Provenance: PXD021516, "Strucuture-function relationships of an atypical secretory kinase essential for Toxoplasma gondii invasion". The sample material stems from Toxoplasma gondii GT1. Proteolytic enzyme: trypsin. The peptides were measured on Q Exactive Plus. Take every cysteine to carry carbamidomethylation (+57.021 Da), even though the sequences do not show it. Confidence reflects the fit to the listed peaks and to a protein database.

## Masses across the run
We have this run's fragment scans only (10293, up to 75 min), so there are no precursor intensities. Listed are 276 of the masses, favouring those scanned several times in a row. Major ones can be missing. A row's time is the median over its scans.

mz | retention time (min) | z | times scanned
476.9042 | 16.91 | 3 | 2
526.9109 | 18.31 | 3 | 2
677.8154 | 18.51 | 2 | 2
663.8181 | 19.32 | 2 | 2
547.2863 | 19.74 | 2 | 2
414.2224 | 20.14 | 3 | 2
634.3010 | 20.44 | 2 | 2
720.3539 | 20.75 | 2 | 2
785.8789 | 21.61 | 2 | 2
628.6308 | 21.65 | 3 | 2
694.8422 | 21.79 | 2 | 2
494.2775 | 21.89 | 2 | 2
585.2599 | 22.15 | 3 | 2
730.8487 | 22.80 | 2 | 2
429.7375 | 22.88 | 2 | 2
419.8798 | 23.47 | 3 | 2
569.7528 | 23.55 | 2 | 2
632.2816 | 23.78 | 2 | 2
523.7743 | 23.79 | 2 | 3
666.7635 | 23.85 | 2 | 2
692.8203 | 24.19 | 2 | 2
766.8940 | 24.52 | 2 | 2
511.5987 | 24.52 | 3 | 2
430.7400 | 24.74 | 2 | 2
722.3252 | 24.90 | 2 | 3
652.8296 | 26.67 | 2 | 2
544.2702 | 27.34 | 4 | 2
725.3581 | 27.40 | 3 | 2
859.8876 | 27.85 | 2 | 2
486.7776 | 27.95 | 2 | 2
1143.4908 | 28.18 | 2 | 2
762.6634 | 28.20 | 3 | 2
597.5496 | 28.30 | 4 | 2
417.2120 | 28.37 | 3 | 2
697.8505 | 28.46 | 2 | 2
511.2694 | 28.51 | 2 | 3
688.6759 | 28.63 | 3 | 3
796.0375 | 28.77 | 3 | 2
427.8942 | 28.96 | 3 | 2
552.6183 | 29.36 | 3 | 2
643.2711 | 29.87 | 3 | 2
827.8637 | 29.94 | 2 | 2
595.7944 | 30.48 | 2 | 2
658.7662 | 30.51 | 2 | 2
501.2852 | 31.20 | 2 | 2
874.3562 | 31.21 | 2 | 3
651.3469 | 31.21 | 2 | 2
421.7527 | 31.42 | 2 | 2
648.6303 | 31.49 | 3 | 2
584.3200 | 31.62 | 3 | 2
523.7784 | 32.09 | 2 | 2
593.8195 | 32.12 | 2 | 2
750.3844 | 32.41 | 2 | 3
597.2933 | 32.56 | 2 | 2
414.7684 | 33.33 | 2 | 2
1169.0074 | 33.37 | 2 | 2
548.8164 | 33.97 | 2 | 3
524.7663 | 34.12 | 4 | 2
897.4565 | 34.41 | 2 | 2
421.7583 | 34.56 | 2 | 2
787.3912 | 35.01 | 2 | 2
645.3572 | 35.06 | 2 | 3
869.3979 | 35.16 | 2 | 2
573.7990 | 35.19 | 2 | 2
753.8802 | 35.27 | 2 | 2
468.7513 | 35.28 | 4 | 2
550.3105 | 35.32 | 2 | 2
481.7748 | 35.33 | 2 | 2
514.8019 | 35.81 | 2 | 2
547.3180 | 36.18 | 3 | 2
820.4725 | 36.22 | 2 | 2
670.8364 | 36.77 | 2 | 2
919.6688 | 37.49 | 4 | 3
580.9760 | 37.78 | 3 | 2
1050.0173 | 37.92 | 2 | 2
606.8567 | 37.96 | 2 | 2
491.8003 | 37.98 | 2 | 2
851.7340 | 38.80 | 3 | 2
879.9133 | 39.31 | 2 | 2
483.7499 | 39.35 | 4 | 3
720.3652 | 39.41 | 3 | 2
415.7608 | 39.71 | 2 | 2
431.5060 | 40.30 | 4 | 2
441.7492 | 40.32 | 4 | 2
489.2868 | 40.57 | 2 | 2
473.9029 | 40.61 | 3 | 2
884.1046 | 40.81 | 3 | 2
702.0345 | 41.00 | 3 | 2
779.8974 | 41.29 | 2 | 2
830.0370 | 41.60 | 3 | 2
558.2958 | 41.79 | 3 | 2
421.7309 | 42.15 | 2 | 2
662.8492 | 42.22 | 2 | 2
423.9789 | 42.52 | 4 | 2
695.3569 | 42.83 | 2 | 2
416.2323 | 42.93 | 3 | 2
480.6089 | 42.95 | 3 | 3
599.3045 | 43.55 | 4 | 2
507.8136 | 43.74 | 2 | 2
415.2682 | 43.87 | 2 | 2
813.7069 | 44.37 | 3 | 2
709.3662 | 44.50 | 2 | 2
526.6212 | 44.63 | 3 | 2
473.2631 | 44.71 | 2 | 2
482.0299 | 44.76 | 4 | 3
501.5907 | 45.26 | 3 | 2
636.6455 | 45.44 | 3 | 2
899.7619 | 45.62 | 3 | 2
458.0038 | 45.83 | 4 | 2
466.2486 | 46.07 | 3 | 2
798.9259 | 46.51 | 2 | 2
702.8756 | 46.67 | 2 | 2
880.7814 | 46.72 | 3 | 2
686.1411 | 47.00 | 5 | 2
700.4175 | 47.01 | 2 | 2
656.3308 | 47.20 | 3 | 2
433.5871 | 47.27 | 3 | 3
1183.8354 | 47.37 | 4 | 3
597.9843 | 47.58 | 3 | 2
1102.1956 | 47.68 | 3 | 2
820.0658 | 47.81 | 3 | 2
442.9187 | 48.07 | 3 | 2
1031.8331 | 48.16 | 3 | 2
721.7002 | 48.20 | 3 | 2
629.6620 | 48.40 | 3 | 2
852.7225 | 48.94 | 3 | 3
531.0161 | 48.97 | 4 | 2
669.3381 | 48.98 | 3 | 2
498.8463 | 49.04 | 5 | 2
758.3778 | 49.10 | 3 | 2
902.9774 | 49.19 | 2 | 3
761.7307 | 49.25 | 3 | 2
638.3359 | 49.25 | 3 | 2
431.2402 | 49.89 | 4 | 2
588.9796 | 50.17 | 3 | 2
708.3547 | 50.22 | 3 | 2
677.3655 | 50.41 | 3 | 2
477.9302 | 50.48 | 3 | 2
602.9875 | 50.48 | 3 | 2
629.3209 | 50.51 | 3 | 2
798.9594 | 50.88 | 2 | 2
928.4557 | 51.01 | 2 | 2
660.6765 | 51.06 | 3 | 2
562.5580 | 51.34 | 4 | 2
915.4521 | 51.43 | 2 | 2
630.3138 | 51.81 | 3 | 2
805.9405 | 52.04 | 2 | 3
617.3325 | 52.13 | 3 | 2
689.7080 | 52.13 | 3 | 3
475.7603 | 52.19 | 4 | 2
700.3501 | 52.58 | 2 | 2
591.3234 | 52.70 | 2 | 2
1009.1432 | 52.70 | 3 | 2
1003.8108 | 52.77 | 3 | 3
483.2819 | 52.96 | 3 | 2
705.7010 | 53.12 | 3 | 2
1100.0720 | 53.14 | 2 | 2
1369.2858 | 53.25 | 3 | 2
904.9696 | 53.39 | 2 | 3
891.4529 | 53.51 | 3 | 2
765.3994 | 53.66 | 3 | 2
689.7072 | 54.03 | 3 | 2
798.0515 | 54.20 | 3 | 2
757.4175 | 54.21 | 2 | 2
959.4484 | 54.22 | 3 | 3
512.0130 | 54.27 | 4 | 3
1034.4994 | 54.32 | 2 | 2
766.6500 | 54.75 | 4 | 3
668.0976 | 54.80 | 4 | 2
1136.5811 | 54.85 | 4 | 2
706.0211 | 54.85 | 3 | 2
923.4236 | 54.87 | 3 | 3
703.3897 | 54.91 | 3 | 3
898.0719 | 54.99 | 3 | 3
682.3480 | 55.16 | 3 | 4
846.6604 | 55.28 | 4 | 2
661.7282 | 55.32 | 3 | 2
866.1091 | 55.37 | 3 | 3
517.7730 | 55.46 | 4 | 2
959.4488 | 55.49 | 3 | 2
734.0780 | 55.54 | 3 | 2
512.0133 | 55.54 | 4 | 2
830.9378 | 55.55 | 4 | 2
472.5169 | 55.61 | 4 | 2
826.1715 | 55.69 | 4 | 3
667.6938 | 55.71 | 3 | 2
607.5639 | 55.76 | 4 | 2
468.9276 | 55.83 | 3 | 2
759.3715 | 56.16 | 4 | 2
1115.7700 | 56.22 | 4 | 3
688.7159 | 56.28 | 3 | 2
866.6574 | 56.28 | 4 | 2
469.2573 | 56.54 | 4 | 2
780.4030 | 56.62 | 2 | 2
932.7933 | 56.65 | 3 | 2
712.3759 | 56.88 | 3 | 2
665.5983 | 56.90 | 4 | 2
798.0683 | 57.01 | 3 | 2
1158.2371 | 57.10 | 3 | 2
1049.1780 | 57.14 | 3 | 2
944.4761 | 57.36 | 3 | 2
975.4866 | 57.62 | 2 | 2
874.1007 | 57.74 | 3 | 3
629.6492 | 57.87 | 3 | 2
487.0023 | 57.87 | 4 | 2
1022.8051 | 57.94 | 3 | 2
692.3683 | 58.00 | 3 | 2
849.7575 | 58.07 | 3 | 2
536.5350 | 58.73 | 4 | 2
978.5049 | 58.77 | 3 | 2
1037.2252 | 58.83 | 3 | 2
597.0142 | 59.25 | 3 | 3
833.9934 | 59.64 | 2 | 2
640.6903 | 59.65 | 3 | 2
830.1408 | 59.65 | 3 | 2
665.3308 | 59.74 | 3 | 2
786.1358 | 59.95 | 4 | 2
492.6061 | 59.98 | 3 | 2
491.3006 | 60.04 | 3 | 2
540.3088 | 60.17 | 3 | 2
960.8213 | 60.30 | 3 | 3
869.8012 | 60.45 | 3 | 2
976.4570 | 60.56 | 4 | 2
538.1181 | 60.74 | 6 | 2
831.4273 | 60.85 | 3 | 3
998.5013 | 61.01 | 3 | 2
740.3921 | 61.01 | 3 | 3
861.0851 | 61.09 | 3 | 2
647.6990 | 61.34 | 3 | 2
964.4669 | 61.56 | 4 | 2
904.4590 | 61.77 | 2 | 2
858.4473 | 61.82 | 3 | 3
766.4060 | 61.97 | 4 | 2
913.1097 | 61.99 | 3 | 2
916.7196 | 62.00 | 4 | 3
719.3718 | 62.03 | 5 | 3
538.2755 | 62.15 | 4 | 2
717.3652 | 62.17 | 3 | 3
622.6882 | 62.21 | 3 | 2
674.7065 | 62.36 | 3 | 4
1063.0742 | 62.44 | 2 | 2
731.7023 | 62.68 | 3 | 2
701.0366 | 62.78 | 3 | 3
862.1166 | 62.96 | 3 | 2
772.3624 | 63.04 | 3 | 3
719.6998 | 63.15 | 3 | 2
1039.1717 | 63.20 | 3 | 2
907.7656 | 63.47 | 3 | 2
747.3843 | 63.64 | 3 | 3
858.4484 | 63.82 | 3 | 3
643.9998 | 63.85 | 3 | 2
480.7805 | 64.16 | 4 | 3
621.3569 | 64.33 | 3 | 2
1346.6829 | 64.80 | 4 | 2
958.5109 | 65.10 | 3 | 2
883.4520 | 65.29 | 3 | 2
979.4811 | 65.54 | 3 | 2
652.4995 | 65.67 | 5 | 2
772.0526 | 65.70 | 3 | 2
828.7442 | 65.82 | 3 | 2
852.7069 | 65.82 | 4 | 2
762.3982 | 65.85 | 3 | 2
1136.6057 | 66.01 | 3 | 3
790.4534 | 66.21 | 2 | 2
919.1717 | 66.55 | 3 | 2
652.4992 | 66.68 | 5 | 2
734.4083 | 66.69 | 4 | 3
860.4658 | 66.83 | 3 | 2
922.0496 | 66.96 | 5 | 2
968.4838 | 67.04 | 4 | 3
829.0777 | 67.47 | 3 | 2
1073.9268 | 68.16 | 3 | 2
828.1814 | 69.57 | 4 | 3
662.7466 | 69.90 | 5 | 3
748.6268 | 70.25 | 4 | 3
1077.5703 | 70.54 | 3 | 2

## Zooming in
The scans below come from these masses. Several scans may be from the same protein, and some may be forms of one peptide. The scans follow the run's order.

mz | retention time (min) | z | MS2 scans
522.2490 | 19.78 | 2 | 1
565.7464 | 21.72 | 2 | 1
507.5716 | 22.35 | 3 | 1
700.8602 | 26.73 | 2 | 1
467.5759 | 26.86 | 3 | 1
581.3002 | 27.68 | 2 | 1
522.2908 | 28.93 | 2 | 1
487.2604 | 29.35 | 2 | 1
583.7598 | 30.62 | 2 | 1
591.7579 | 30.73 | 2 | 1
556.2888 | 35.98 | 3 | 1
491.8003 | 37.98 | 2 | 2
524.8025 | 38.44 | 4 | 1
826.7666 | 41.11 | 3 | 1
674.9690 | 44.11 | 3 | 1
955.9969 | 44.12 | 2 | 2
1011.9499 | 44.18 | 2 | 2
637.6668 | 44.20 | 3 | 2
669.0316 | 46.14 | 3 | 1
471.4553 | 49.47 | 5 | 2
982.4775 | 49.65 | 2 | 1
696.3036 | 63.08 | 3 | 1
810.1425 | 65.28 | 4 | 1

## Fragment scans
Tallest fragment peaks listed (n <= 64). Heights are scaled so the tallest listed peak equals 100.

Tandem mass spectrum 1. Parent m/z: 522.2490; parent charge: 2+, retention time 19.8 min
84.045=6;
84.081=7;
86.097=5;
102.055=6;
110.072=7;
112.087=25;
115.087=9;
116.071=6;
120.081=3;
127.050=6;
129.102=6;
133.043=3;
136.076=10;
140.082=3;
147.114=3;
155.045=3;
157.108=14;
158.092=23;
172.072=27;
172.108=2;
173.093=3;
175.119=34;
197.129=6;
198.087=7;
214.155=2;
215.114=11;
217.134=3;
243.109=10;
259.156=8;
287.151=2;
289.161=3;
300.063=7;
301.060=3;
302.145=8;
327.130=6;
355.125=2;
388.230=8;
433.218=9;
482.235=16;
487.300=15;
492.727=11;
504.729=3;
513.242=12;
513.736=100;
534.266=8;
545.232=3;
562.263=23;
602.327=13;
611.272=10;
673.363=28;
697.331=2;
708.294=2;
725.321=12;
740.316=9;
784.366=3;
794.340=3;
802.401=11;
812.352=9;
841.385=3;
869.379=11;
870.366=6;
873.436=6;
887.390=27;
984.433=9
ID: RFEEYSGR (prob. 0.99)
Explained peaks: 175.12 = y1, 482.24 = y4, 611.27 = y5, 740.32 = y6, 887.39 = y7, 433.22 = b3, 562.26 = b4, 725.32 = b5, 812.35 = b6, 869.38 = b7, 157.11 = y1-18, 158.09 = y1-17, 215.11 = y2-17, 302.15 = y3-17, 870.37 = y7-17, 287.15 = b2-17, 545.23 = b4-17, 708.29 = b5-17, 794.34 = b6-18, 534.27 = a4, 697.33 = a5, 784.37 = a6, 841.39 = a7, 513.24 = parent-18^2, 513.74 = parent-17^2, 84.05 = Imm-E-18, 102.06 = Imm-E, 112.09 = Imm-R-17, 120.08 = Imm-F, 136.08 = Imm-Y

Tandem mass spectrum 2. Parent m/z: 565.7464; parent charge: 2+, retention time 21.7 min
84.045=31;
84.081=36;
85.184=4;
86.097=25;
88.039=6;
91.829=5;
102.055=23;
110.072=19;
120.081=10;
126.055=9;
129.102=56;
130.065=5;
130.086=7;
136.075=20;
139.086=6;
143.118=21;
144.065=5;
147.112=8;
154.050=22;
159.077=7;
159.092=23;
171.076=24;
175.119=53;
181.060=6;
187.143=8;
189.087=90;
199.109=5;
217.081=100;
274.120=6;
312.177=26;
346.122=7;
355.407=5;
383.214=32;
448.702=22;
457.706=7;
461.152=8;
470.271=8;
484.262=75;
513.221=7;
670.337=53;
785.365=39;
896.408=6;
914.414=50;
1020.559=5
ID: SEEDWTAHR (prob. 0.99)
Explained peaks: 175.12 = y1, 312.18 = y2, 383.21 = y3, 484.26 = y4, 670.34 = y5, 785.37 = y6, 914.41 = y7, 457.71 = y7^2, 217.08 = b2, 346.12 = b3, 461.15 = b4, 896.41 = y7-18, 448.70 = y7-18^2, 513.22 = y8-18^2, 189.09 = a2, 84.05 = Imm-E-18, 88.04 = Imm-D, 102.06 = Imm-E, 110.07 = Imm-H, 159.09 = Imm-W

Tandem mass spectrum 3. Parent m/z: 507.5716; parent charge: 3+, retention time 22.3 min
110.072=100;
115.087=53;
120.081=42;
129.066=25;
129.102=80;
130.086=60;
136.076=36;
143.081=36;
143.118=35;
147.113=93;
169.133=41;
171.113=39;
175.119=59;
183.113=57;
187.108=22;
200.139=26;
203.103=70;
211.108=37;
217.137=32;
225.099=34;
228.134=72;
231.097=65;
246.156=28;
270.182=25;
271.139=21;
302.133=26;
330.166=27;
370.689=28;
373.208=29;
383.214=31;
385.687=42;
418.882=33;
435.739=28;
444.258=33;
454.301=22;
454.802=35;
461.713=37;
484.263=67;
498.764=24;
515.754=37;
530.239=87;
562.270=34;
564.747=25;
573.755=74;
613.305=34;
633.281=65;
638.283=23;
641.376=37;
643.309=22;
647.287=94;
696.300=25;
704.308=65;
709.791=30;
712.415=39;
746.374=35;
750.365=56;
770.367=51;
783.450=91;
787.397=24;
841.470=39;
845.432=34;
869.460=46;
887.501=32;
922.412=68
ID: LNFSHGDHETHAR (prob. 0.99)
Explained peaks: 175.12 = y1, 246.16 = y2, 383.21 = y3, 484.26 = y4, 613.31 = y5, 750.37 = y6, 922.41 = y8, 461.71 = y8^2, 530.24 = y9^2, 573.76 = y10^2, 647.29 = y11^2, 704.31 = y12^2, 228.13 = b2, 638.28 = b11^2, 564.75 = y10-18^2, 211.11 = b2-17, 200.14 = a2, 110.07 = Imm-H, 120.08 = Imm-F

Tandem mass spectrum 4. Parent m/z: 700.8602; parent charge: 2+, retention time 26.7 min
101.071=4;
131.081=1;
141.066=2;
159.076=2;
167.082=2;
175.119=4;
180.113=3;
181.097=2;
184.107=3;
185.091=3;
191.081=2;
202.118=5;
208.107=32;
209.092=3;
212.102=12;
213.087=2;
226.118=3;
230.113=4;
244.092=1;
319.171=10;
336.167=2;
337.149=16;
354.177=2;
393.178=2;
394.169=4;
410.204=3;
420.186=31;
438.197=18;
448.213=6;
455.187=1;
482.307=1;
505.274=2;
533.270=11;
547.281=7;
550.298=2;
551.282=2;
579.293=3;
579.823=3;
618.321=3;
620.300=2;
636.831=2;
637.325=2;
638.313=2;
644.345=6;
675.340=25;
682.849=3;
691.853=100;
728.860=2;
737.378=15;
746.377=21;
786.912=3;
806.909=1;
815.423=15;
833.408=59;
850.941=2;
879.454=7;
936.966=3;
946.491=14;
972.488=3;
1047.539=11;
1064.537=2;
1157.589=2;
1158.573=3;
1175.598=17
ID: QPQTLSAGAVESGR (prob. 0.99)
Explained peaks: 175.12 = y1, 319.17 = y3, 448.21 = y4, 547.28 = y5, 618.32 = y6, 675.34 = y7, 746.38 = y8, 833.41 = y9, 946.49 = y10, 1047.54 = y11, 1175.60 = y12, 636.83 = y13^2, 226.12 = b2, 354.18 = b3, 1157.59 = y12-18, 1158.57 = y12-17, 579.29 = y12-18^2, 208.11 = b2-18, 209.09 = b2-17, 336.17 = b3-18, 337.15 = b3-17, 438.20 = b4-17, 550.30 = b5-18, 551.28 = b5-17, 637.33 = b6-18, 638.31 = b6-17, 1064.54 = b11-18, 101.07 = a1, 691.85 = parent-18^2, 131.08 = internal SA-28, 141.07 = internal SA-18, 159.08 = internal SA, 202.12 = internal QT-28, 212.10 = internal QT-18, 230.11 = internal QT

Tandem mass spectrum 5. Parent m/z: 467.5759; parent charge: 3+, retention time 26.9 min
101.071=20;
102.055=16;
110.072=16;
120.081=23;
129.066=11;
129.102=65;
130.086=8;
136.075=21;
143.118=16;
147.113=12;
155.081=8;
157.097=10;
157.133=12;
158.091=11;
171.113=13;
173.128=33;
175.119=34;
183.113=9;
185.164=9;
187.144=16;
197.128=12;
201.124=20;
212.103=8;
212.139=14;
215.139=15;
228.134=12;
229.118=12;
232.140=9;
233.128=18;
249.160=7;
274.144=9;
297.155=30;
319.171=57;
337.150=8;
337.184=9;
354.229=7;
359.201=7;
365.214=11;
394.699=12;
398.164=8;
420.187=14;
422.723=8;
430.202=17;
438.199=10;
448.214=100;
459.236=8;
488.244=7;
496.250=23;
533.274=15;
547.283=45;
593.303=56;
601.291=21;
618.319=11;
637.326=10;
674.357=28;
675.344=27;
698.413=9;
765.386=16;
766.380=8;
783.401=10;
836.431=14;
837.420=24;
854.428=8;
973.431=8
Same neutral mass as scan 4, in a different charge state and at about the same time. The peaks in common include scan 4's y1, y3, y4, y5, y6 and y7.
ID: QPQTLSAGAVESGR (prob. 0.99)
Explained peaks: 175.12 = y1, 232.14 = y2, 319.17 = y3, 448.21 = y4, 547.28 = y5, 274.14 = y5^2, 618.32 = y6, 675.34 = y7, 783.40 = b8, 854.43 = b9, 158.09 = y1-17, 430.20 = y4-18, 601.29 = y6-17, 337.15 = b3-17, 438.20 = b4-17, 637.33 = b6-18, 765.39 = b8-18, 766.38 = b8-17, 836.43 = b9-18, 101.07 = a1, 129.07 = internal AG, 143.12 = internal AV-28, 171.11 = internal AV, 173.13 = internal LS-28, 183.11 = internal LS-18, 187.14 = internal TL-28, 197.13 = internal TL-18, 201.12 = internal LS, 215.14 = internal TL, 228.13 = internal GAV, 229.12 = internal VE, 102.06 = Imm-E

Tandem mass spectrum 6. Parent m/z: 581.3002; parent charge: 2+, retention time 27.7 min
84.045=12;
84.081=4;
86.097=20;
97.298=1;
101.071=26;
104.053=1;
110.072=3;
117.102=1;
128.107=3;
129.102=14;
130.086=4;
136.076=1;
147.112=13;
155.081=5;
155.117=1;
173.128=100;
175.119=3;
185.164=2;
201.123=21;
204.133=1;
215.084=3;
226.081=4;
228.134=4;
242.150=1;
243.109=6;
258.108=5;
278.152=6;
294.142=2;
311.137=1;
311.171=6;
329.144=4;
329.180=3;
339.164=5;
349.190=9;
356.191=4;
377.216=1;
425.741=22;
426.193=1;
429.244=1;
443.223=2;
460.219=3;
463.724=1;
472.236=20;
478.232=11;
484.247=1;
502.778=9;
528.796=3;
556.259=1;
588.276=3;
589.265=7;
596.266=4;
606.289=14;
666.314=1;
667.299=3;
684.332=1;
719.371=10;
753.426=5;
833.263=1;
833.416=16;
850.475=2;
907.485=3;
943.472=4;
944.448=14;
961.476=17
ID: TVQNIQEAMK (prob. 0.99)
Explained peaks: 147.11 = y1, 278.15 = y2, 349.19 = y3, 478.23 = y4, 606.29 = y5, 719.37 = y6, 833.42 = y7, 961.48 = y8, 201.12 = b2, 329.18 = b3, 443.22 = b4, 129.10 = y1-18, 130.09 = y1-17, 460.22 = y4-18, 588.28 = y5-18, 589.27 = y5-17, 943.47 = y8-18, 944.45 = y8-17, 472.24 = y8-18^2, 311.17 = b3-18, 426.19 = b4-17, 173.13 = a2, 228.13 = internal VQ, 242.15 = internal IQ, 243.11 = internal QN, 258.11 = internal QE, 311.14 = internal QEA-18, 329.14 = internal QEA, 356.19 = internal QNI, 484.25 = internal QNIQ, 84.05 = Imm-E-18, 84.08 = Imm-K-17, 86.10 = Imm-L/I, 101.07 = Imm-Q, 104.05 = Imm-M

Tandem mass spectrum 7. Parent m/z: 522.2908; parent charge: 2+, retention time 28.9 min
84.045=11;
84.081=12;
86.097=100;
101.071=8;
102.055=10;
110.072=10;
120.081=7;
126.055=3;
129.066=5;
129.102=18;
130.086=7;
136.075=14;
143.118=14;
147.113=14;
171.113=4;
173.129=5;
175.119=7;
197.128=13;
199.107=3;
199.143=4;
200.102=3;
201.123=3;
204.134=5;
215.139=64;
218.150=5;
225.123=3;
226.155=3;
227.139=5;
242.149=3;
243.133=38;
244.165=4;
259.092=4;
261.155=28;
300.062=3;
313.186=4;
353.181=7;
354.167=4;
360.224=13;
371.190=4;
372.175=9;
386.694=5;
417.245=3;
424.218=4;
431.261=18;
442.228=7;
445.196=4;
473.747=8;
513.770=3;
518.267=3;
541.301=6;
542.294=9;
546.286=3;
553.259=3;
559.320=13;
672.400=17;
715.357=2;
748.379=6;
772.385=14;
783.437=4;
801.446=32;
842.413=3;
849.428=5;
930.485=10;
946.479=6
ID: LEELQAVGGK (prob. 0.99)
Explained peaks: 147.11 = y1, 204.13 = y2, 261.16 = y3, 360.22 = y4, 431.26 = y5, 559.32 = y6, 672.40 = y7, 801.45 = y8, 930.49 = y9, 243.13 = b2, 372.18 = b3, 129.10 = y1-18, 130.09 = y1-17, 542.29 = y6-17, 225.12 = b2-18, 354.17 = b3-18, 215.14 = a2, 143.12 = internal AV-28, 171.11 = internal AV, 200.10 = internal QA, 242.15 = internal LQ, 259.09 = internal EE, 313.19 = internal LQA, 353.18 = internal ELQ-18, 371.19 = internal ELQ, 442.23 = internal ELQA, 84.05 = Imm-E-18, 84.08 = Imm-K-17, 86.10 = Imm-L/I, 101.07 = Imm-Q, 102.06 = Imm-E

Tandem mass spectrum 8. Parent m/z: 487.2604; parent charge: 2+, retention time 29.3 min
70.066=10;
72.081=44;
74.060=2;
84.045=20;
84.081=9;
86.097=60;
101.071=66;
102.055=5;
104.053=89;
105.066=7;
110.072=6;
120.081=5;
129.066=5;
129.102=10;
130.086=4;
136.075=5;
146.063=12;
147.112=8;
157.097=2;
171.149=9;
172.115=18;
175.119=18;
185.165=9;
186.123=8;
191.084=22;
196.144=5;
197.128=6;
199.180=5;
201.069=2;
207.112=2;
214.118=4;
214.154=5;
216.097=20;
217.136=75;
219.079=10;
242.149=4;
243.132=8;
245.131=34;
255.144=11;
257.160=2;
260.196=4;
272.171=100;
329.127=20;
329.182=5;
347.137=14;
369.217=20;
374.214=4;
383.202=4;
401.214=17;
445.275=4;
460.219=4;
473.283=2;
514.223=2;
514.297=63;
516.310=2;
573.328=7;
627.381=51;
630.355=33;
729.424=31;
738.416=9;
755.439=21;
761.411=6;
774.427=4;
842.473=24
ID: MSQILEPR (prob. 0.99)
Explained peaks: 175.12 = y1, 272.17 = y2, 401.21 = y3, 514.30 = y4, 627.38 = y5, 755.44 = y6, 842.47 = y7, 219.08 = b2, 347.14 = b3, 460.22 = b4, 255.14 = y2-17, 383.20 = y3-18, 738.42 = y6-17, 369.22 = y6-18^2, 201.07 = b2-18, 329.13 = b3-18, 191.08 = a2, 214.15 = internal QI-28, 216.10 = internal SQ, 242.15 = internal QI, 243.13 = internal LE, 329.18 = internal SQI, 70.07 = Imm-P, 84.05 = Imm-E-18, 86.10 = Imm-L/I, 101.07 = Imm-Q, 102.06 = Imm-E, 104.05 = Imm-M
Probable co-eluting peptide: MLVGGAGQIK (2+, m/z 487.28): 147.11 = y1, 245.13 = b2, 260.20 = y2, 445.28 = y4, 516.31 = y5, 630.36 = y7, 729.42 = y8

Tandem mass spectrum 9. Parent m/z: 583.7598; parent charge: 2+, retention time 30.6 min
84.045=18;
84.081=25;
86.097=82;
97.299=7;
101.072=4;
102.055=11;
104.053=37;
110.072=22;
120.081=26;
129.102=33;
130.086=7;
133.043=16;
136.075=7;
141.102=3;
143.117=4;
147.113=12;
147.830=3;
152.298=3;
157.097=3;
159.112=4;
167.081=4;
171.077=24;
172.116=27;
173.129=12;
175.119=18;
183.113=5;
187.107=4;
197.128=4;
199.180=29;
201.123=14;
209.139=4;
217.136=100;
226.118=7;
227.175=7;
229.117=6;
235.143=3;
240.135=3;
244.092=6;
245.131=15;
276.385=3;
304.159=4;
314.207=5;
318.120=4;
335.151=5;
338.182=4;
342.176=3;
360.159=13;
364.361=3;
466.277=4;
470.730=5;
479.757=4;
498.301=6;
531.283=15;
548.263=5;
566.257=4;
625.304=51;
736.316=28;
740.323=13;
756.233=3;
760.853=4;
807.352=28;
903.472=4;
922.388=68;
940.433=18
ID: MIDAGMNVCR (prob. 0.99)
Explained peaks: 175.12 = y1, 335.15 = y2, 548.26 = y4, 736.32 = y6, 807.35 = y7, 922.39 = y8, 245.13 = b2, 360.16 = b3, 318.12 = y2-17, 217.14 = a2, 201.12 = internal ID-28, 229.12 = internal ID, 244.09 = internal DAG, 86.10 = Imm-L/I, 104.05 = Imm-M, 133.04 = Imm-C(cam)

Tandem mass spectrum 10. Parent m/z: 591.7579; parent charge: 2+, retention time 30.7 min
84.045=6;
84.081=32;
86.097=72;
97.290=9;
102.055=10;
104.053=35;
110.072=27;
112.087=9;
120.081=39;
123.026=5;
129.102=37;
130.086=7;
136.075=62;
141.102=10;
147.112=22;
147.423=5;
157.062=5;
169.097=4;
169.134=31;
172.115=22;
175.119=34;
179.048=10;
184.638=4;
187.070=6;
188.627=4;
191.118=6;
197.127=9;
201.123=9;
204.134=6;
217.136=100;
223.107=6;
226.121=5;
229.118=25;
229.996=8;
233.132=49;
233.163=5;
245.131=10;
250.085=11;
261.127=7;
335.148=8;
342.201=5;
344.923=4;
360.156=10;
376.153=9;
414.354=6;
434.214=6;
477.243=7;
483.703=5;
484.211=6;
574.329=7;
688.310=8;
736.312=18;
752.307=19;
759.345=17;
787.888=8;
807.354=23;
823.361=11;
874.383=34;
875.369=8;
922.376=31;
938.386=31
Relative to scan 9, this peptide measures about 16.00 Da heavier. The peaks in common include that scan's y1, y2, y6, y7 and y8. Moved by the same mass: scan 9's b2 to 261.13, b3 to 376.15.
ID: M[Oxidation]IDAGMNVCR (prob. 0.90) or MIDAGM[Oxidation]NVCR (prob. 0.10)
The doubt is over which residue is modified.
Explained peaks (first sequence): 175.12 = y1, 335.15 = y2, 434.21 = y3, 736.31 = y6, 807.35 = y7, 922.38 = y8, 261.13 = b2, 376.15 = b3, 360.16 = y6-17^2, 197.13 = b2-64, 233.13 = a2, 86.10 = Imm-L/I, 104.05 = Imm-M, 112.09 = Imm-R-17

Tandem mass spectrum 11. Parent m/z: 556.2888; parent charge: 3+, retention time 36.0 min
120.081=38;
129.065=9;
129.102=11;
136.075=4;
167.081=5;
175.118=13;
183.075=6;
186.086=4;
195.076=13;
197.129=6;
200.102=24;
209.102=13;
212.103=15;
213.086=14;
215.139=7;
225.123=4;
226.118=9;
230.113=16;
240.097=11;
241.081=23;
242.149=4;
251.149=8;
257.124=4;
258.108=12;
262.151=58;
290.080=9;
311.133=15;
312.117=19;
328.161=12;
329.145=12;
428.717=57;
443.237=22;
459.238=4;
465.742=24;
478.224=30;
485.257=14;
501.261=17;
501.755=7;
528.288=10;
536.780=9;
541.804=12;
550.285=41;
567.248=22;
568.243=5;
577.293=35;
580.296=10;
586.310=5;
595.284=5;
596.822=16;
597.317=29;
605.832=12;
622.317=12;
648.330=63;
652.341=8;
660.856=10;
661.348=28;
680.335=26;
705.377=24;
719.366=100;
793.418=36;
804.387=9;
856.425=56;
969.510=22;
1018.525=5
ID: QEAQQLLHAAVSESR (prob. 0.99)
Explained peaks: 175.12 = y1, 262.15 = y2, 478.22 = y4, 577.29 = y5, 648.33 = y6, 719.37 = y7, 856.43 = y8, 428.72 = y8^2, 969.51 = y9, 485.26 = y9^2, 541.80 = y10^2, 605.83 = y11^2, 705.38 = y13^2, 258.11 = b2, 329.15 = b3, 596.82 = y11-18^2, 597.32 = y11-17^2, 660.86 = y12-18^2, 661.35 = y12-17^2, 240.10 = b2-18, 241.08 = b2-17, 311.13 = b3-18, 312.12 = b3-17, 567.25 = b5-18, 680.34 = b6-18, 793.42 = b7-18, 465.74 = b8-18^2, 501.26 = b9-18^2, 501.76 = b9-17^2, 536.78 = b10-18^2, 586.31 = b11-18^2, 230.11 = a2, 550.29 = parent-18^3, 200.10 = internal AQ, 209.10 = internal HA, 242.15 = internal QL, 251.15 = internal LH, 257.12 = internal QQ, 328.16 = internal AQQ

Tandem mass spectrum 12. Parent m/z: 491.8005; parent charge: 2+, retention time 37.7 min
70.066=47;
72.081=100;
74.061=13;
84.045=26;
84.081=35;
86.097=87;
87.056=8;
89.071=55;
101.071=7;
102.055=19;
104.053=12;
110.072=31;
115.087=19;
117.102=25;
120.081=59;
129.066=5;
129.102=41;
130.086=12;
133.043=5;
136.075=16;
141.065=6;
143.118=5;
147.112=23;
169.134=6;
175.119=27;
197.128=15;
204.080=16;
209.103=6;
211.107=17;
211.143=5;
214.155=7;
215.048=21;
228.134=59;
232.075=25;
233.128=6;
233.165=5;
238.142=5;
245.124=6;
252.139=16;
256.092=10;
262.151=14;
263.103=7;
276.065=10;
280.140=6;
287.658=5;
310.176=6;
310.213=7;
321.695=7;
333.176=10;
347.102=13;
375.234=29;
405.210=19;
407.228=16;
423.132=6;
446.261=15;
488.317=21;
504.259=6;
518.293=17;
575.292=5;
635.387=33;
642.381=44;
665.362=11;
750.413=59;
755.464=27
ID: VQLPVIGEK (prob. 0.99)
Explained peaks: 147.11 = y1, 333.18 = y3, 446.26 = y4, 642.38 = y6, 321.70 = y6^2, 755.46 = y7, 228.13 = b2, 129.10 = y1-18, 130.09 = y1-17, 211.11 = b2-17, 310.21 = internal LPV, 70.07 = Imm-P, 72.08 = Imm-V, 84.05 = Imm-E-18, 84.08 = Imm-K-17, 86.10 = Imm-L/I, 101.07 = Imm-Q, 102.06 = Imm-E

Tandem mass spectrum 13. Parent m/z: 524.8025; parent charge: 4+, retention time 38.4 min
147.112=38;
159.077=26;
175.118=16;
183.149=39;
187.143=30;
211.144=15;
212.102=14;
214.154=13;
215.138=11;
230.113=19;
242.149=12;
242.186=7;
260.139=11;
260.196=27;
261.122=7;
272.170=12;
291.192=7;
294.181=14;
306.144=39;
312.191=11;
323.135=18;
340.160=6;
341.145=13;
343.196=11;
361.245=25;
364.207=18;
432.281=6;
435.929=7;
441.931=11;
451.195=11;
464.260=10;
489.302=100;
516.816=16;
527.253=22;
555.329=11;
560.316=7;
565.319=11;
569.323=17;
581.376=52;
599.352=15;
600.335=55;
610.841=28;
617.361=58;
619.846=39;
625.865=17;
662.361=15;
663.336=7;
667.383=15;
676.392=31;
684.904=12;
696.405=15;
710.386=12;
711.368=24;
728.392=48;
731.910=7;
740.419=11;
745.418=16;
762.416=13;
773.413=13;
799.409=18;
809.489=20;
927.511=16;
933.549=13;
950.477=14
ID: TGFLKDHKPITLQQGATLK (prob. 0.99)
Explained peaks: 147.11 = y1, 260.20 = y2, 361.25 = y3, 432.28 = y4, 489.30 = y5, 617.36 = y6, 745.42 = y7, 159.08 = b2, 306.14 = b3, 799.41 = b7, 927.51 = b8, 464.26 = b8^2, 569.32 = b10^2, 619.85 = b11^2, 676.39 = b12^2, 740.42 = b13^2, 242.19 = y2-18, 599.35 = y6-18, 600.34 = y6-17, 728.39 = y7-17, 364.21 = y7-18^2, 560.32 = b10-18^2, 610.84 = b11-18^2, 667.38 = b12-18^2, 731.91 = b13-17^2, 183.15 = internal PI-28, 187.14 = internal IT-28, 211.14 = internal PI, 212.10 = internal GAT-18, 214.15 = internal LQ-28, 215.14 = internal IT, 230.11 = internal GAT, 242.15 = internal LQ, 294.18 = internal PIT-18, 312.19 = internal PIT, 343.20 = internal TLQ

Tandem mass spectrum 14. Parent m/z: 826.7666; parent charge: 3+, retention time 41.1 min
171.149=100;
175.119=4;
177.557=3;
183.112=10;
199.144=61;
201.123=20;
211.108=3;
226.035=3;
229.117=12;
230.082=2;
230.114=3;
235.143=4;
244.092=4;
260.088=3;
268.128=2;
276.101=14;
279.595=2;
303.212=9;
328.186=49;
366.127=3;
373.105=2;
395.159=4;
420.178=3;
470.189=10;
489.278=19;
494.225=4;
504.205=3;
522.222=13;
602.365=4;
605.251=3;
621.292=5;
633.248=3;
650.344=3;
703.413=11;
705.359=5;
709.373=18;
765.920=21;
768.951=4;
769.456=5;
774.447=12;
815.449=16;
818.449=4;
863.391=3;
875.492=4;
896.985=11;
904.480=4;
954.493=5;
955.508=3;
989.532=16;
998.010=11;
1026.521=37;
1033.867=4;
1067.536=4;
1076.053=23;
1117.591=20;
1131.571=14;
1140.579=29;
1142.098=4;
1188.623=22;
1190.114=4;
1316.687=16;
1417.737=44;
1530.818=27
ID: VVEVGSDYVITQAQNTATIGERK (prob. 0.99)
Explained peaks: 303.21 = y2, 489.28 = y4, 602.37 = y5, 703.41 = y6, 774.45 = y7, 875.49 = y8, 989.53 = y9, 1117.59 = y10, 1188.62 = y11, 1316.69 = y12, 1417.74 = y13, 709.37 = y13^2, 1530.82 = y14, 765.92 = y14^2, 815.45 = y15^2, 896.99 = y16^2, 954.49 = y17^2, 998.01 = y18^2, 1026.52 = y19^2, 1076.05 = y20^2, 1140.58 = y21^2, 1190.11 = y22^2, 199.14 = b2, 328.19 = b3, 650.34 = y12-17^2, 1067.54 = y20-17^2, 1131.57 = y21-18^2, 171.15 = a2, 201.12 = internal VE-28, 211.11 = internal VE-18, 229.12 = internal VE, 230.11 = internal TQ, 260.09 = internal GSD, 366.13 = internal SDY

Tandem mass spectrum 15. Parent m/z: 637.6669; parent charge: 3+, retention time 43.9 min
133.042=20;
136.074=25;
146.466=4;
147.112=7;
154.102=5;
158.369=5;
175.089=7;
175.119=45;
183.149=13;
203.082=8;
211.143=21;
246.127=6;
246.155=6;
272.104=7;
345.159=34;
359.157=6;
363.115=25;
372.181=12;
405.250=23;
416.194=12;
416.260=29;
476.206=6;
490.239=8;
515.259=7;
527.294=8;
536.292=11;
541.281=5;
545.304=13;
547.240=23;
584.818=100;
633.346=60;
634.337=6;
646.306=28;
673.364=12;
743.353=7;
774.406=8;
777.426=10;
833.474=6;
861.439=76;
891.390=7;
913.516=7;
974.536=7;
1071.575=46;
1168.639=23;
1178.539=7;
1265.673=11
ID: AMCLAVPPPISTQEAVAR (prob. 0.99)
Explained peaks: 175.12 = y1, 246.16 = y2, 416.26 = y4, 545.30 = y5, 673.36 = y6, 774.41 = y7, 861.44 = y8, 974.54 = y9, 1071.58 = y10, 536.29 = y10^2, 1168.64 = y11, 584.82 = y11^2, 1265.67 = y12, 633.35 = y12^2, 203.08 = b2, 363.12 = b3, 476.21 = b4, 547.24 = b5, 646.31 = b6, 743.35 = b7, 527.29 = y5-18, 175.09 = a2, 183.15 = internal PI-28, 211.14 = internal PI, 345.16 = internal CLA, 359.16 = internal TQE, 405.25 = internal PPPI, 133.04 = Imm-C(cam)

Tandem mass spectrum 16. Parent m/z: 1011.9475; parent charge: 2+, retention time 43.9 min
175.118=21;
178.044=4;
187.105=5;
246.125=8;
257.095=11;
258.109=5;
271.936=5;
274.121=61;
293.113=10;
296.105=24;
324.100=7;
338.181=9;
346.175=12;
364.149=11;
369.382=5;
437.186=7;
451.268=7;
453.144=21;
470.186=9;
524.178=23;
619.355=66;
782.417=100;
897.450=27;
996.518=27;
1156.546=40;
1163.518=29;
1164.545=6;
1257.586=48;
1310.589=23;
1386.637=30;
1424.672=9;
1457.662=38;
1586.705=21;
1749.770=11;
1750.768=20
ID: ICYEAETCVDYPALYR (prob. 0.99)
Explained peaks: 175.12 = y1, 338.18 = y2, 451.27 = y3, 619.36 = y5, 782.42 = y6, 897.45 = y7, 996.52 = y8, 1156.55 = y9, 1257.59 = y10, 1386.64 = y11, 1457.66 = y12, 1586.71 = y13, 1749.77 = y14, 274.12 = b2, 437.19 = b3, 246.13 = a2, 293.11 = internal YE, 296.11 = internal CY-28, 324.10 = internal CY, 364.15 = internal YEA, 453.14 = internal CYE, 524.18 = internal CYEA, 1750.77 = y14+i

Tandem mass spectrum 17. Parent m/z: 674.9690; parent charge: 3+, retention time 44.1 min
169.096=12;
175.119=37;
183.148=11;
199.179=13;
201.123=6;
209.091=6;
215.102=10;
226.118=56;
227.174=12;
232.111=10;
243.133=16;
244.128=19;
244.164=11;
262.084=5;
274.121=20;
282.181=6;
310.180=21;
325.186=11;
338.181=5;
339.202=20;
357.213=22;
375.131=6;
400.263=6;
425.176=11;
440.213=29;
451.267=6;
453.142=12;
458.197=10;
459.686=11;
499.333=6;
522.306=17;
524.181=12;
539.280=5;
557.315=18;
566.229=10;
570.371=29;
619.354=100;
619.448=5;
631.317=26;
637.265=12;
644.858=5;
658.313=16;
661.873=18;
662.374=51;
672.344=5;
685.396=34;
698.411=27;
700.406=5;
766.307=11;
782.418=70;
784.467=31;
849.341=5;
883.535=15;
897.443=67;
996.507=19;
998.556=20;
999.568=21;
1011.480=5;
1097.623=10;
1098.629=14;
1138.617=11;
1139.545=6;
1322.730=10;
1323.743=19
The same neutral mass as scan 16, at another charge and at about the same time. Shared peaks include that scan's b2, y1, y2, y3, y5, y6, y7 and y8.
ID: ICYEAETCVDYPALYR (prob. 0.99)
Explained peaks: 175.12 = y1, 338.18 = y2, 451.27 = y3, 522.31 = y4, 619.35 = y5, 310.18 = y5^2, 782.42 = y6, 897.44 = y7, 996.51 = y8, 274.12 = b2, 566.23 = b4, 637.27 = b5, 766.31 = b6, 849.34 = b7-18, 282.18 = internal PAL, 375.13 = internal CVD, 453.14 = internal CYE, 524.18 = internal CYEA
Probable co-eluting peptide: DKIIEVPQVDVVDAVRPK (3+, m/z 674.05): 244.13 = b2, 244.16 = y2, 357.21 = b3, 400.26 = y3, 499.33 = y4, 570.37 = y5, 685.40 = y6, 698.41 = b6, 784.47 = y7, 883.54 = y8, 998.56 = y9, 1097.62 = y10

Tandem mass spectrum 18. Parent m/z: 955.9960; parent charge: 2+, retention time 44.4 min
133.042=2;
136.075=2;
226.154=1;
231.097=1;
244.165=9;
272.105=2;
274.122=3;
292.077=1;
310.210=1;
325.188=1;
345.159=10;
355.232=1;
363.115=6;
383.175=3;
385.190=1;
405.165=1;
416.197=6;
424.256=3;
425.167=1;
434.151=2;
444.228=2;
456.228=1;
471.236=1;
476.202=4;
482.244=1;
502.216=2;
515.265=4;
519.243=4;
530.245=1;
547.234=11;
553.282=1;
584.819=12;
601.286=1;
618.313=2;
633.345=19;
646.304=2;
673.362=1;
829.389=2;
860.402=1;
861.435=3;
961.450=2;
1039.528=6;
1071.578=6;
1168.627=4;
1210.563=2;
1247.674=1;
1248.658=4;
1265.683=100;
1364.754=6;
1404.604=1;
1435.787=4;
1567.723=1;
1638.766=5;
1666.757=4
Same neutral mass as scan 15, in a different charge state and at about the same time. Recurring here: that scan's b6, y6, y8, y10, y11, y11^2, y12 and y12^2.
ID: AMCLAVPPPISTQEAVAR (prob. 0.90)
Explained peaks: 673.36 = y6, 861.44 = y8, 1071.58 = y10, 1168.63 = y11, 584.82 = y11^2, 1265.68 = y12, 633.35 = y12^2, 1364.75 = y13, 1435.79 = y14, 363.12 = b3, 476.20 = b4, 547.23 = b5, 646.30 = b6, 1247.67 = y12-18, 1248.66 = y12-17, 519.24 = a5, 618.31 = a6, 274.12 = internal CL, 292.08 = internal MC, 345.16 = internal CLA, 405.17 = internal MCL, 444.23 = internal CLAV, 133.04 = Imm-C(cam)

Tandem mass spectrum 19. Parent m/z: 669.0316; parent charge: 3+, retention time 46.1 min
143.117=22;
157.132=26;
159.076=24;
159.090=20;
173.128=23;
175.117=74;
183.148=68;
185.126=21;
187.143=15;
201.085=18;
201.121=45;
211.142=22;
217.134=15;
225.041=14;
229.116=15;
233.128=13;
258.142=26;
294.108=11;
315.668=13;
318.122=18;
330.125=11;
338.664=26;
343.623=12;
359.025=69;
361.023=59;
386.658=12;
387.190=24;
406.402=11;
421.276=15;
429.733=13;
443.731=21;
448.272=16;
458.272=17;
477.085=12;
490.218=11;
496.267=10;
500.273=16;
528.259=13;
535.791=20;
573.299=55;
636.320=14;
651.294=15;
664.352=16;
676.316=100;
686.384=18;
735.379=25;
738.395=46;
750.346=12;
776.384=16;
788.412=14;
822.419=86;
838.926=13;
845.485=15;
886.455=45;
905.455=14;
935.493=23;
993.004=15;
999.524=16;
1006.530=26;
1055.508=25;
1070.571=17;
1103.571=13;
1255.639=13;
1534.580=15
ID: YRPMQPILALSASESTIK (prob. 0.99)
Explained peaks: 448.27 = y4, 664.35 = y6, 735.38 = y7, 822.42 = y8, 935.49 = y9, 1006.53 = y10, 676.32 = b5, 338.66 = b5^2, 387.19 = b6^2, 886.46 = b7, 443.73 = b7^2, 999.52 = b8, 500.27 = b8^2, 1070.57 = b9, 535.79 = b9^2

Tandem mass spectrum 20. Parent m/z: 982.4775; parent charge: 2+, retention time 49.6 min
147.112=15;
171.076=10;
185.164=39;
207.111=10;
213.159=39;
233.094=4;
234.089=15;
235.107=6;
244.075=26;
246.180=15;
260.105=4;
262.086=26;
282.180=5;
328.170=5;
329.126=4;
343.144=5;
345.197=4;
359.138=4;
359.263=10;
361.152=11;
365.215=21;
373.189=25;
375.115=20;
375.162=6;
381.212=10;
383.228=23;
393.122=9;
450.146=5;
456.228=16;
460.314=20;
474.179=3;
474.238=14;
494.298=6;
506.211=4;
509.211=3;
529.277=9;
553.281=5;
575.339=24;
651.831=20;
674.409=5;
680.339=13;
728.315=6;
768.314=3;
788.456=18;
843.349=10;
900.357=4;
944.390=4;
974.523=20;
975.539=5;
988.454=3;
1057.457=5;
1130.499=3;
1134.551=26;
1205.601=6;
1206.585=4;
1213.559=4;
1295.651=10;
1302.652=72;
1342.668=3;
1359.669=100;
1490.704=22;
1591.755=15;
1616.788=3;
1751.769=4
ID: IVCTMGPACWNVDTLVK (prob. 0.99)
Explained peaks: 147.11 = y1, 246.18 = y2, 359.26 = y3, 460.31 = y4, 575.34 = y5, 674.41 = y6, 788.46 = y7, 974.52 = y8, 1134.55 = y9, 1205.60 = y10, 1302.65 = y11, 651.83 = y11^2, 1359.67 = y12, 680.34 = y12^2, 1490.70 = y13, 1591.76 = y14, 1751.77 = y15, 213.16 = b2, 373.19 = b3, 474.24 = b4, 1342.67 = y12-17, 456.23 = b4-18, 185.16 = a2, 345.20 = a3, 233.09 = internal TM, 234.09 = internal CT-28, 244.08 = internal CT-18, 260.11 = internal VC, 262.09 = internal CT, 329.13 = internal PAC, 343.14 = internal VCT-18, 361.15 = internal VCT, 375.12 = internal CTM-18, 393.12 = internal CTM, 450.15 = internal CTMG, 728.32 = internal PACWNV

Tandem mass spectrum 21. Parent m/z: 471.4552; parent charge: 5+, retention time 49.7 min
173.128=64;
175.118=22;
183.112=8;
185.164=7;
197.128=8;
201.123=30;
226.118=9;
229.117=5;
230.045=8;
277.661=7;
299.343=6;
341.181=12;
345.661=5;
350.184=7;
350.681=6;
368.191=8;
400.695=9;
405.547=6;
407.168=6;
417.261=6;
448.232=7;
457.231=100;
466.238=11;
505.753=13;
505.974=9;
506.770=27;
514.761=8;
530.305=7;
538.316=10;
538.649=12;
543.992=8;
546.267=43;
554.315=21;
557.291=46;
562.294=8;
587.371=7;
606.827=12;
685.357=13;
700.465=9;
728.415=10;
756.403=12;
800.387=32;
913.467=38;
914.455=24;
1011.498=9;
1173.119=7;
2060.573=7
ID: QSGLPPHVDPIVTVLDMHNKR (prob. 0.99)
Explained peaks: 175.12 = y1, 417.26 = y3, 554.32 = y4, 277.66 = y4^2, 685.36 = y5, 800.39 = y6, 400.70 = y6^2, 913.47 = y7, 457.23 = y7^2, 506.77 = y8^2, 557.29 = y9^2, 606.83 = y10^2, 466.24 = b9^2, 514.76 = b10^2, 448.23 = y7-18^2, 368.19 = b4-18, 562.29 = b6-18, 350.18 = b7-18^2, 1011.50 = b10-17, 505.75 = b10-18^2, 173.13 = internal VT-28, 183.11 = internal VT-18, 201.12 = internal VT, 229.12 = internal LD, 546.27 = internal PPHVD

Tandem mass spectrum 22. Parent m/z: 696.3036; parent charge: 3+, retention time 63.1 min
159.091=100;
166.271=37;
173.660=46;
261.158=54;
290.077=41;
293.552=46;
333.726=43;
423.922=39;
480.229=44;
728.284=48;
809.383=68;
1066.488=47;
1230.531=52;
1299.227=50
ID: VMDMANETEAWLSEMMAK (prob. 0.60)
Explained peaks: 480.23 = y4, 809.38 = y7, 1066.49 = y9, 159.09 = Imm-W

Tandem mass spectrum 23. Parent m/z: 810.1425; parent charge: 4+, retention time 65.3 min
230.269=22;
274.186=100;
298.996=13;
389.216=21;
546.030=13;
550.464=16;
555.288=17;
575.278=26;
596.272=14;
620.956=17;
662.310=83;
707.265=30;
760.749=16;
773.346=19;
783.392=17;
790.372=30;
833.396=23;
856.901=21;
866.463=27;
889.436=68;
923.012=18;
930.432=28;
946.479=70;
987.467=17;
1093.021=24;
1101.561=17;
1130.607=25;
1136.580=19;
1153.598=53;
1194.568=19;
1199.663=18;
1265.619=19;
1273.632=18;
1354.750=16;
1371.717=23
ID: DKHDILNFGIPMGCNFIAASFVQSADDVR (prob. 0.90)
Explained peaks: 274.19 = y2, 389.22 = y3, 575.28 = y5, 662.31 = y6, 790.37 = y7, 889.44 = y8, 1194.57 = y11, 1265.62 = y12, 1153.60 = b10, 856.90 = b15^2, 930.43 = b16^2, 773.35 = y7-17, 1136.58 = b10-17, 1093.02 = b20-17^2, 707.27 = internal PMGCNF
Probable co-eluting peptide: KLMQLLEEDTVAILDSQLNEK (3+, m/z 810.77): 833.40 = y7, 946.48 = y8, 1130.61 = y10, 1371.72 = b12

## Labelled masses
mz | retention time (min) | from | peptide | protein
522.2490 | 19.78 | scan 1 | RFEEYSGR | DnaK family protein (S7V1R0)
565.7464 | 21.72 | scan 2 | SEEDWTAHR | Pyruvate kinase (A0A125YPV3)
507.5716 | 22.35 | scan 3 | LNFSHGDHETHAR | Pyruvate kinase (A0A125YPV3)
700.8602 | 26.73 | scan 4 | QPQTLSAGAVESGR | Pyruvate kinase (A0A125YPV3)
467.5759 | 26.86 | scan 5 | QPQTLSAGAVESGR | Pyruvate kinase (A0A125YPV3)
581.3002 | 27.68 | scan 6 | TVQNIQEAMK | Pyruvate kinase (A0A125YPV3)
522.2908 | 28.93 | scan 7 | LEELQAVGGK | DnaK family protein (S7V1R0)
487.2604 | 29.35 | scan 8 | MSQILEPR | Pyruvate kinase (A0A125YPV3)
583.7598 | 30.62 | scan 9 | MIDAGMNVCR | Pyruvate kinase (A0A125YPV3)
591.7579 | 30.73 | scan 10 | M[Oxidation]IDAGMNVCR (site uncertain) | Pyruvate kinase (A0A125YPV3)
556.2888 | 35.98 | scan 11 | QEAQQLLHAAVSESR | DnaK family protein (S7V1R0)
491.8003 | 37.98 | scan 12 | VQLPVIGEK | Pyruvate kinase (A0A125YPV3)
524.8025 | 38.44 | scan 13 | TGFLKDHKPITLQQGATLK | Pyruvate kinase (A0A125YPV3)
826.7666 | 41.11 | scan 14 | VVEVGSDYVITQAQNTATIGERK | Pyruvate kinase (A0A125YPV3)
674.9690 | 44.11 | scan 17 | ICYEAETCVDYPALYR | Pyruvate kinase (A0A125YPV3)
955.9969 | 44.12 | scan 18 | AMCLAVPPPISTQEAVAR | Pyruvate kinase (A0A125YPV3)
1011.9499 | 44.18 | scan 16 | ICYEAETCVDYPALYR | Pyruvate kinase (A0A125YPV3)
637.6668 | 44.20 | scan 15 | AMCLAVPPPISTQEAVAR | Pyruvate kinase (A0A125YPV3)
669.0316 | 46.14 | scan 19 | YRPMQPILALSASESTIK | Pyruvate kinase (A0A125YPV3)
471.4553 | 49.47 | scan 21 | QSGLPPHVDPIVTVLDMHNKR | DnaK family protein (S7V1R0)
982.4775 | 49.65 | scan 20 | IVCTMGPACWNVDTLVK | Pyruvate kinase (A0A125YPV3)
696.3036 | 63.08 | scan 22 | VMDMANETEAWLSEMMAK (uncertain) | DnaK family protein (S7V1R0), if the peptide is right
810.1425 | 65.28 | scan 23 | DKHDILNFGIPMGCNFIAASFVQSADDVR | Pyruvate kinase (A0A125YPV3)

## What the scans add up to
- Scans 1, 7, 11 and 21: 4 peptides of DnaK family protein (TGGT1_219310, S7V1R0). These scans cover residues 664-673, 677-699 and 738-758 of its 818 residues. Scan 22 may belong here too.
- Scans 2, 3, 4, 5, 6, 8, 9, 10, 12, 13, 14, 15, 16, 17, 18, 19, 20 and 23: 14 peptides of Pyruvate kinase (TGGT1_256760, A0A125YPV3). These scans cover residues 5-18, 41-57, 60-109, 129-147, 189-211, 220-257, 386-419 and 449-466 of its 531 residues.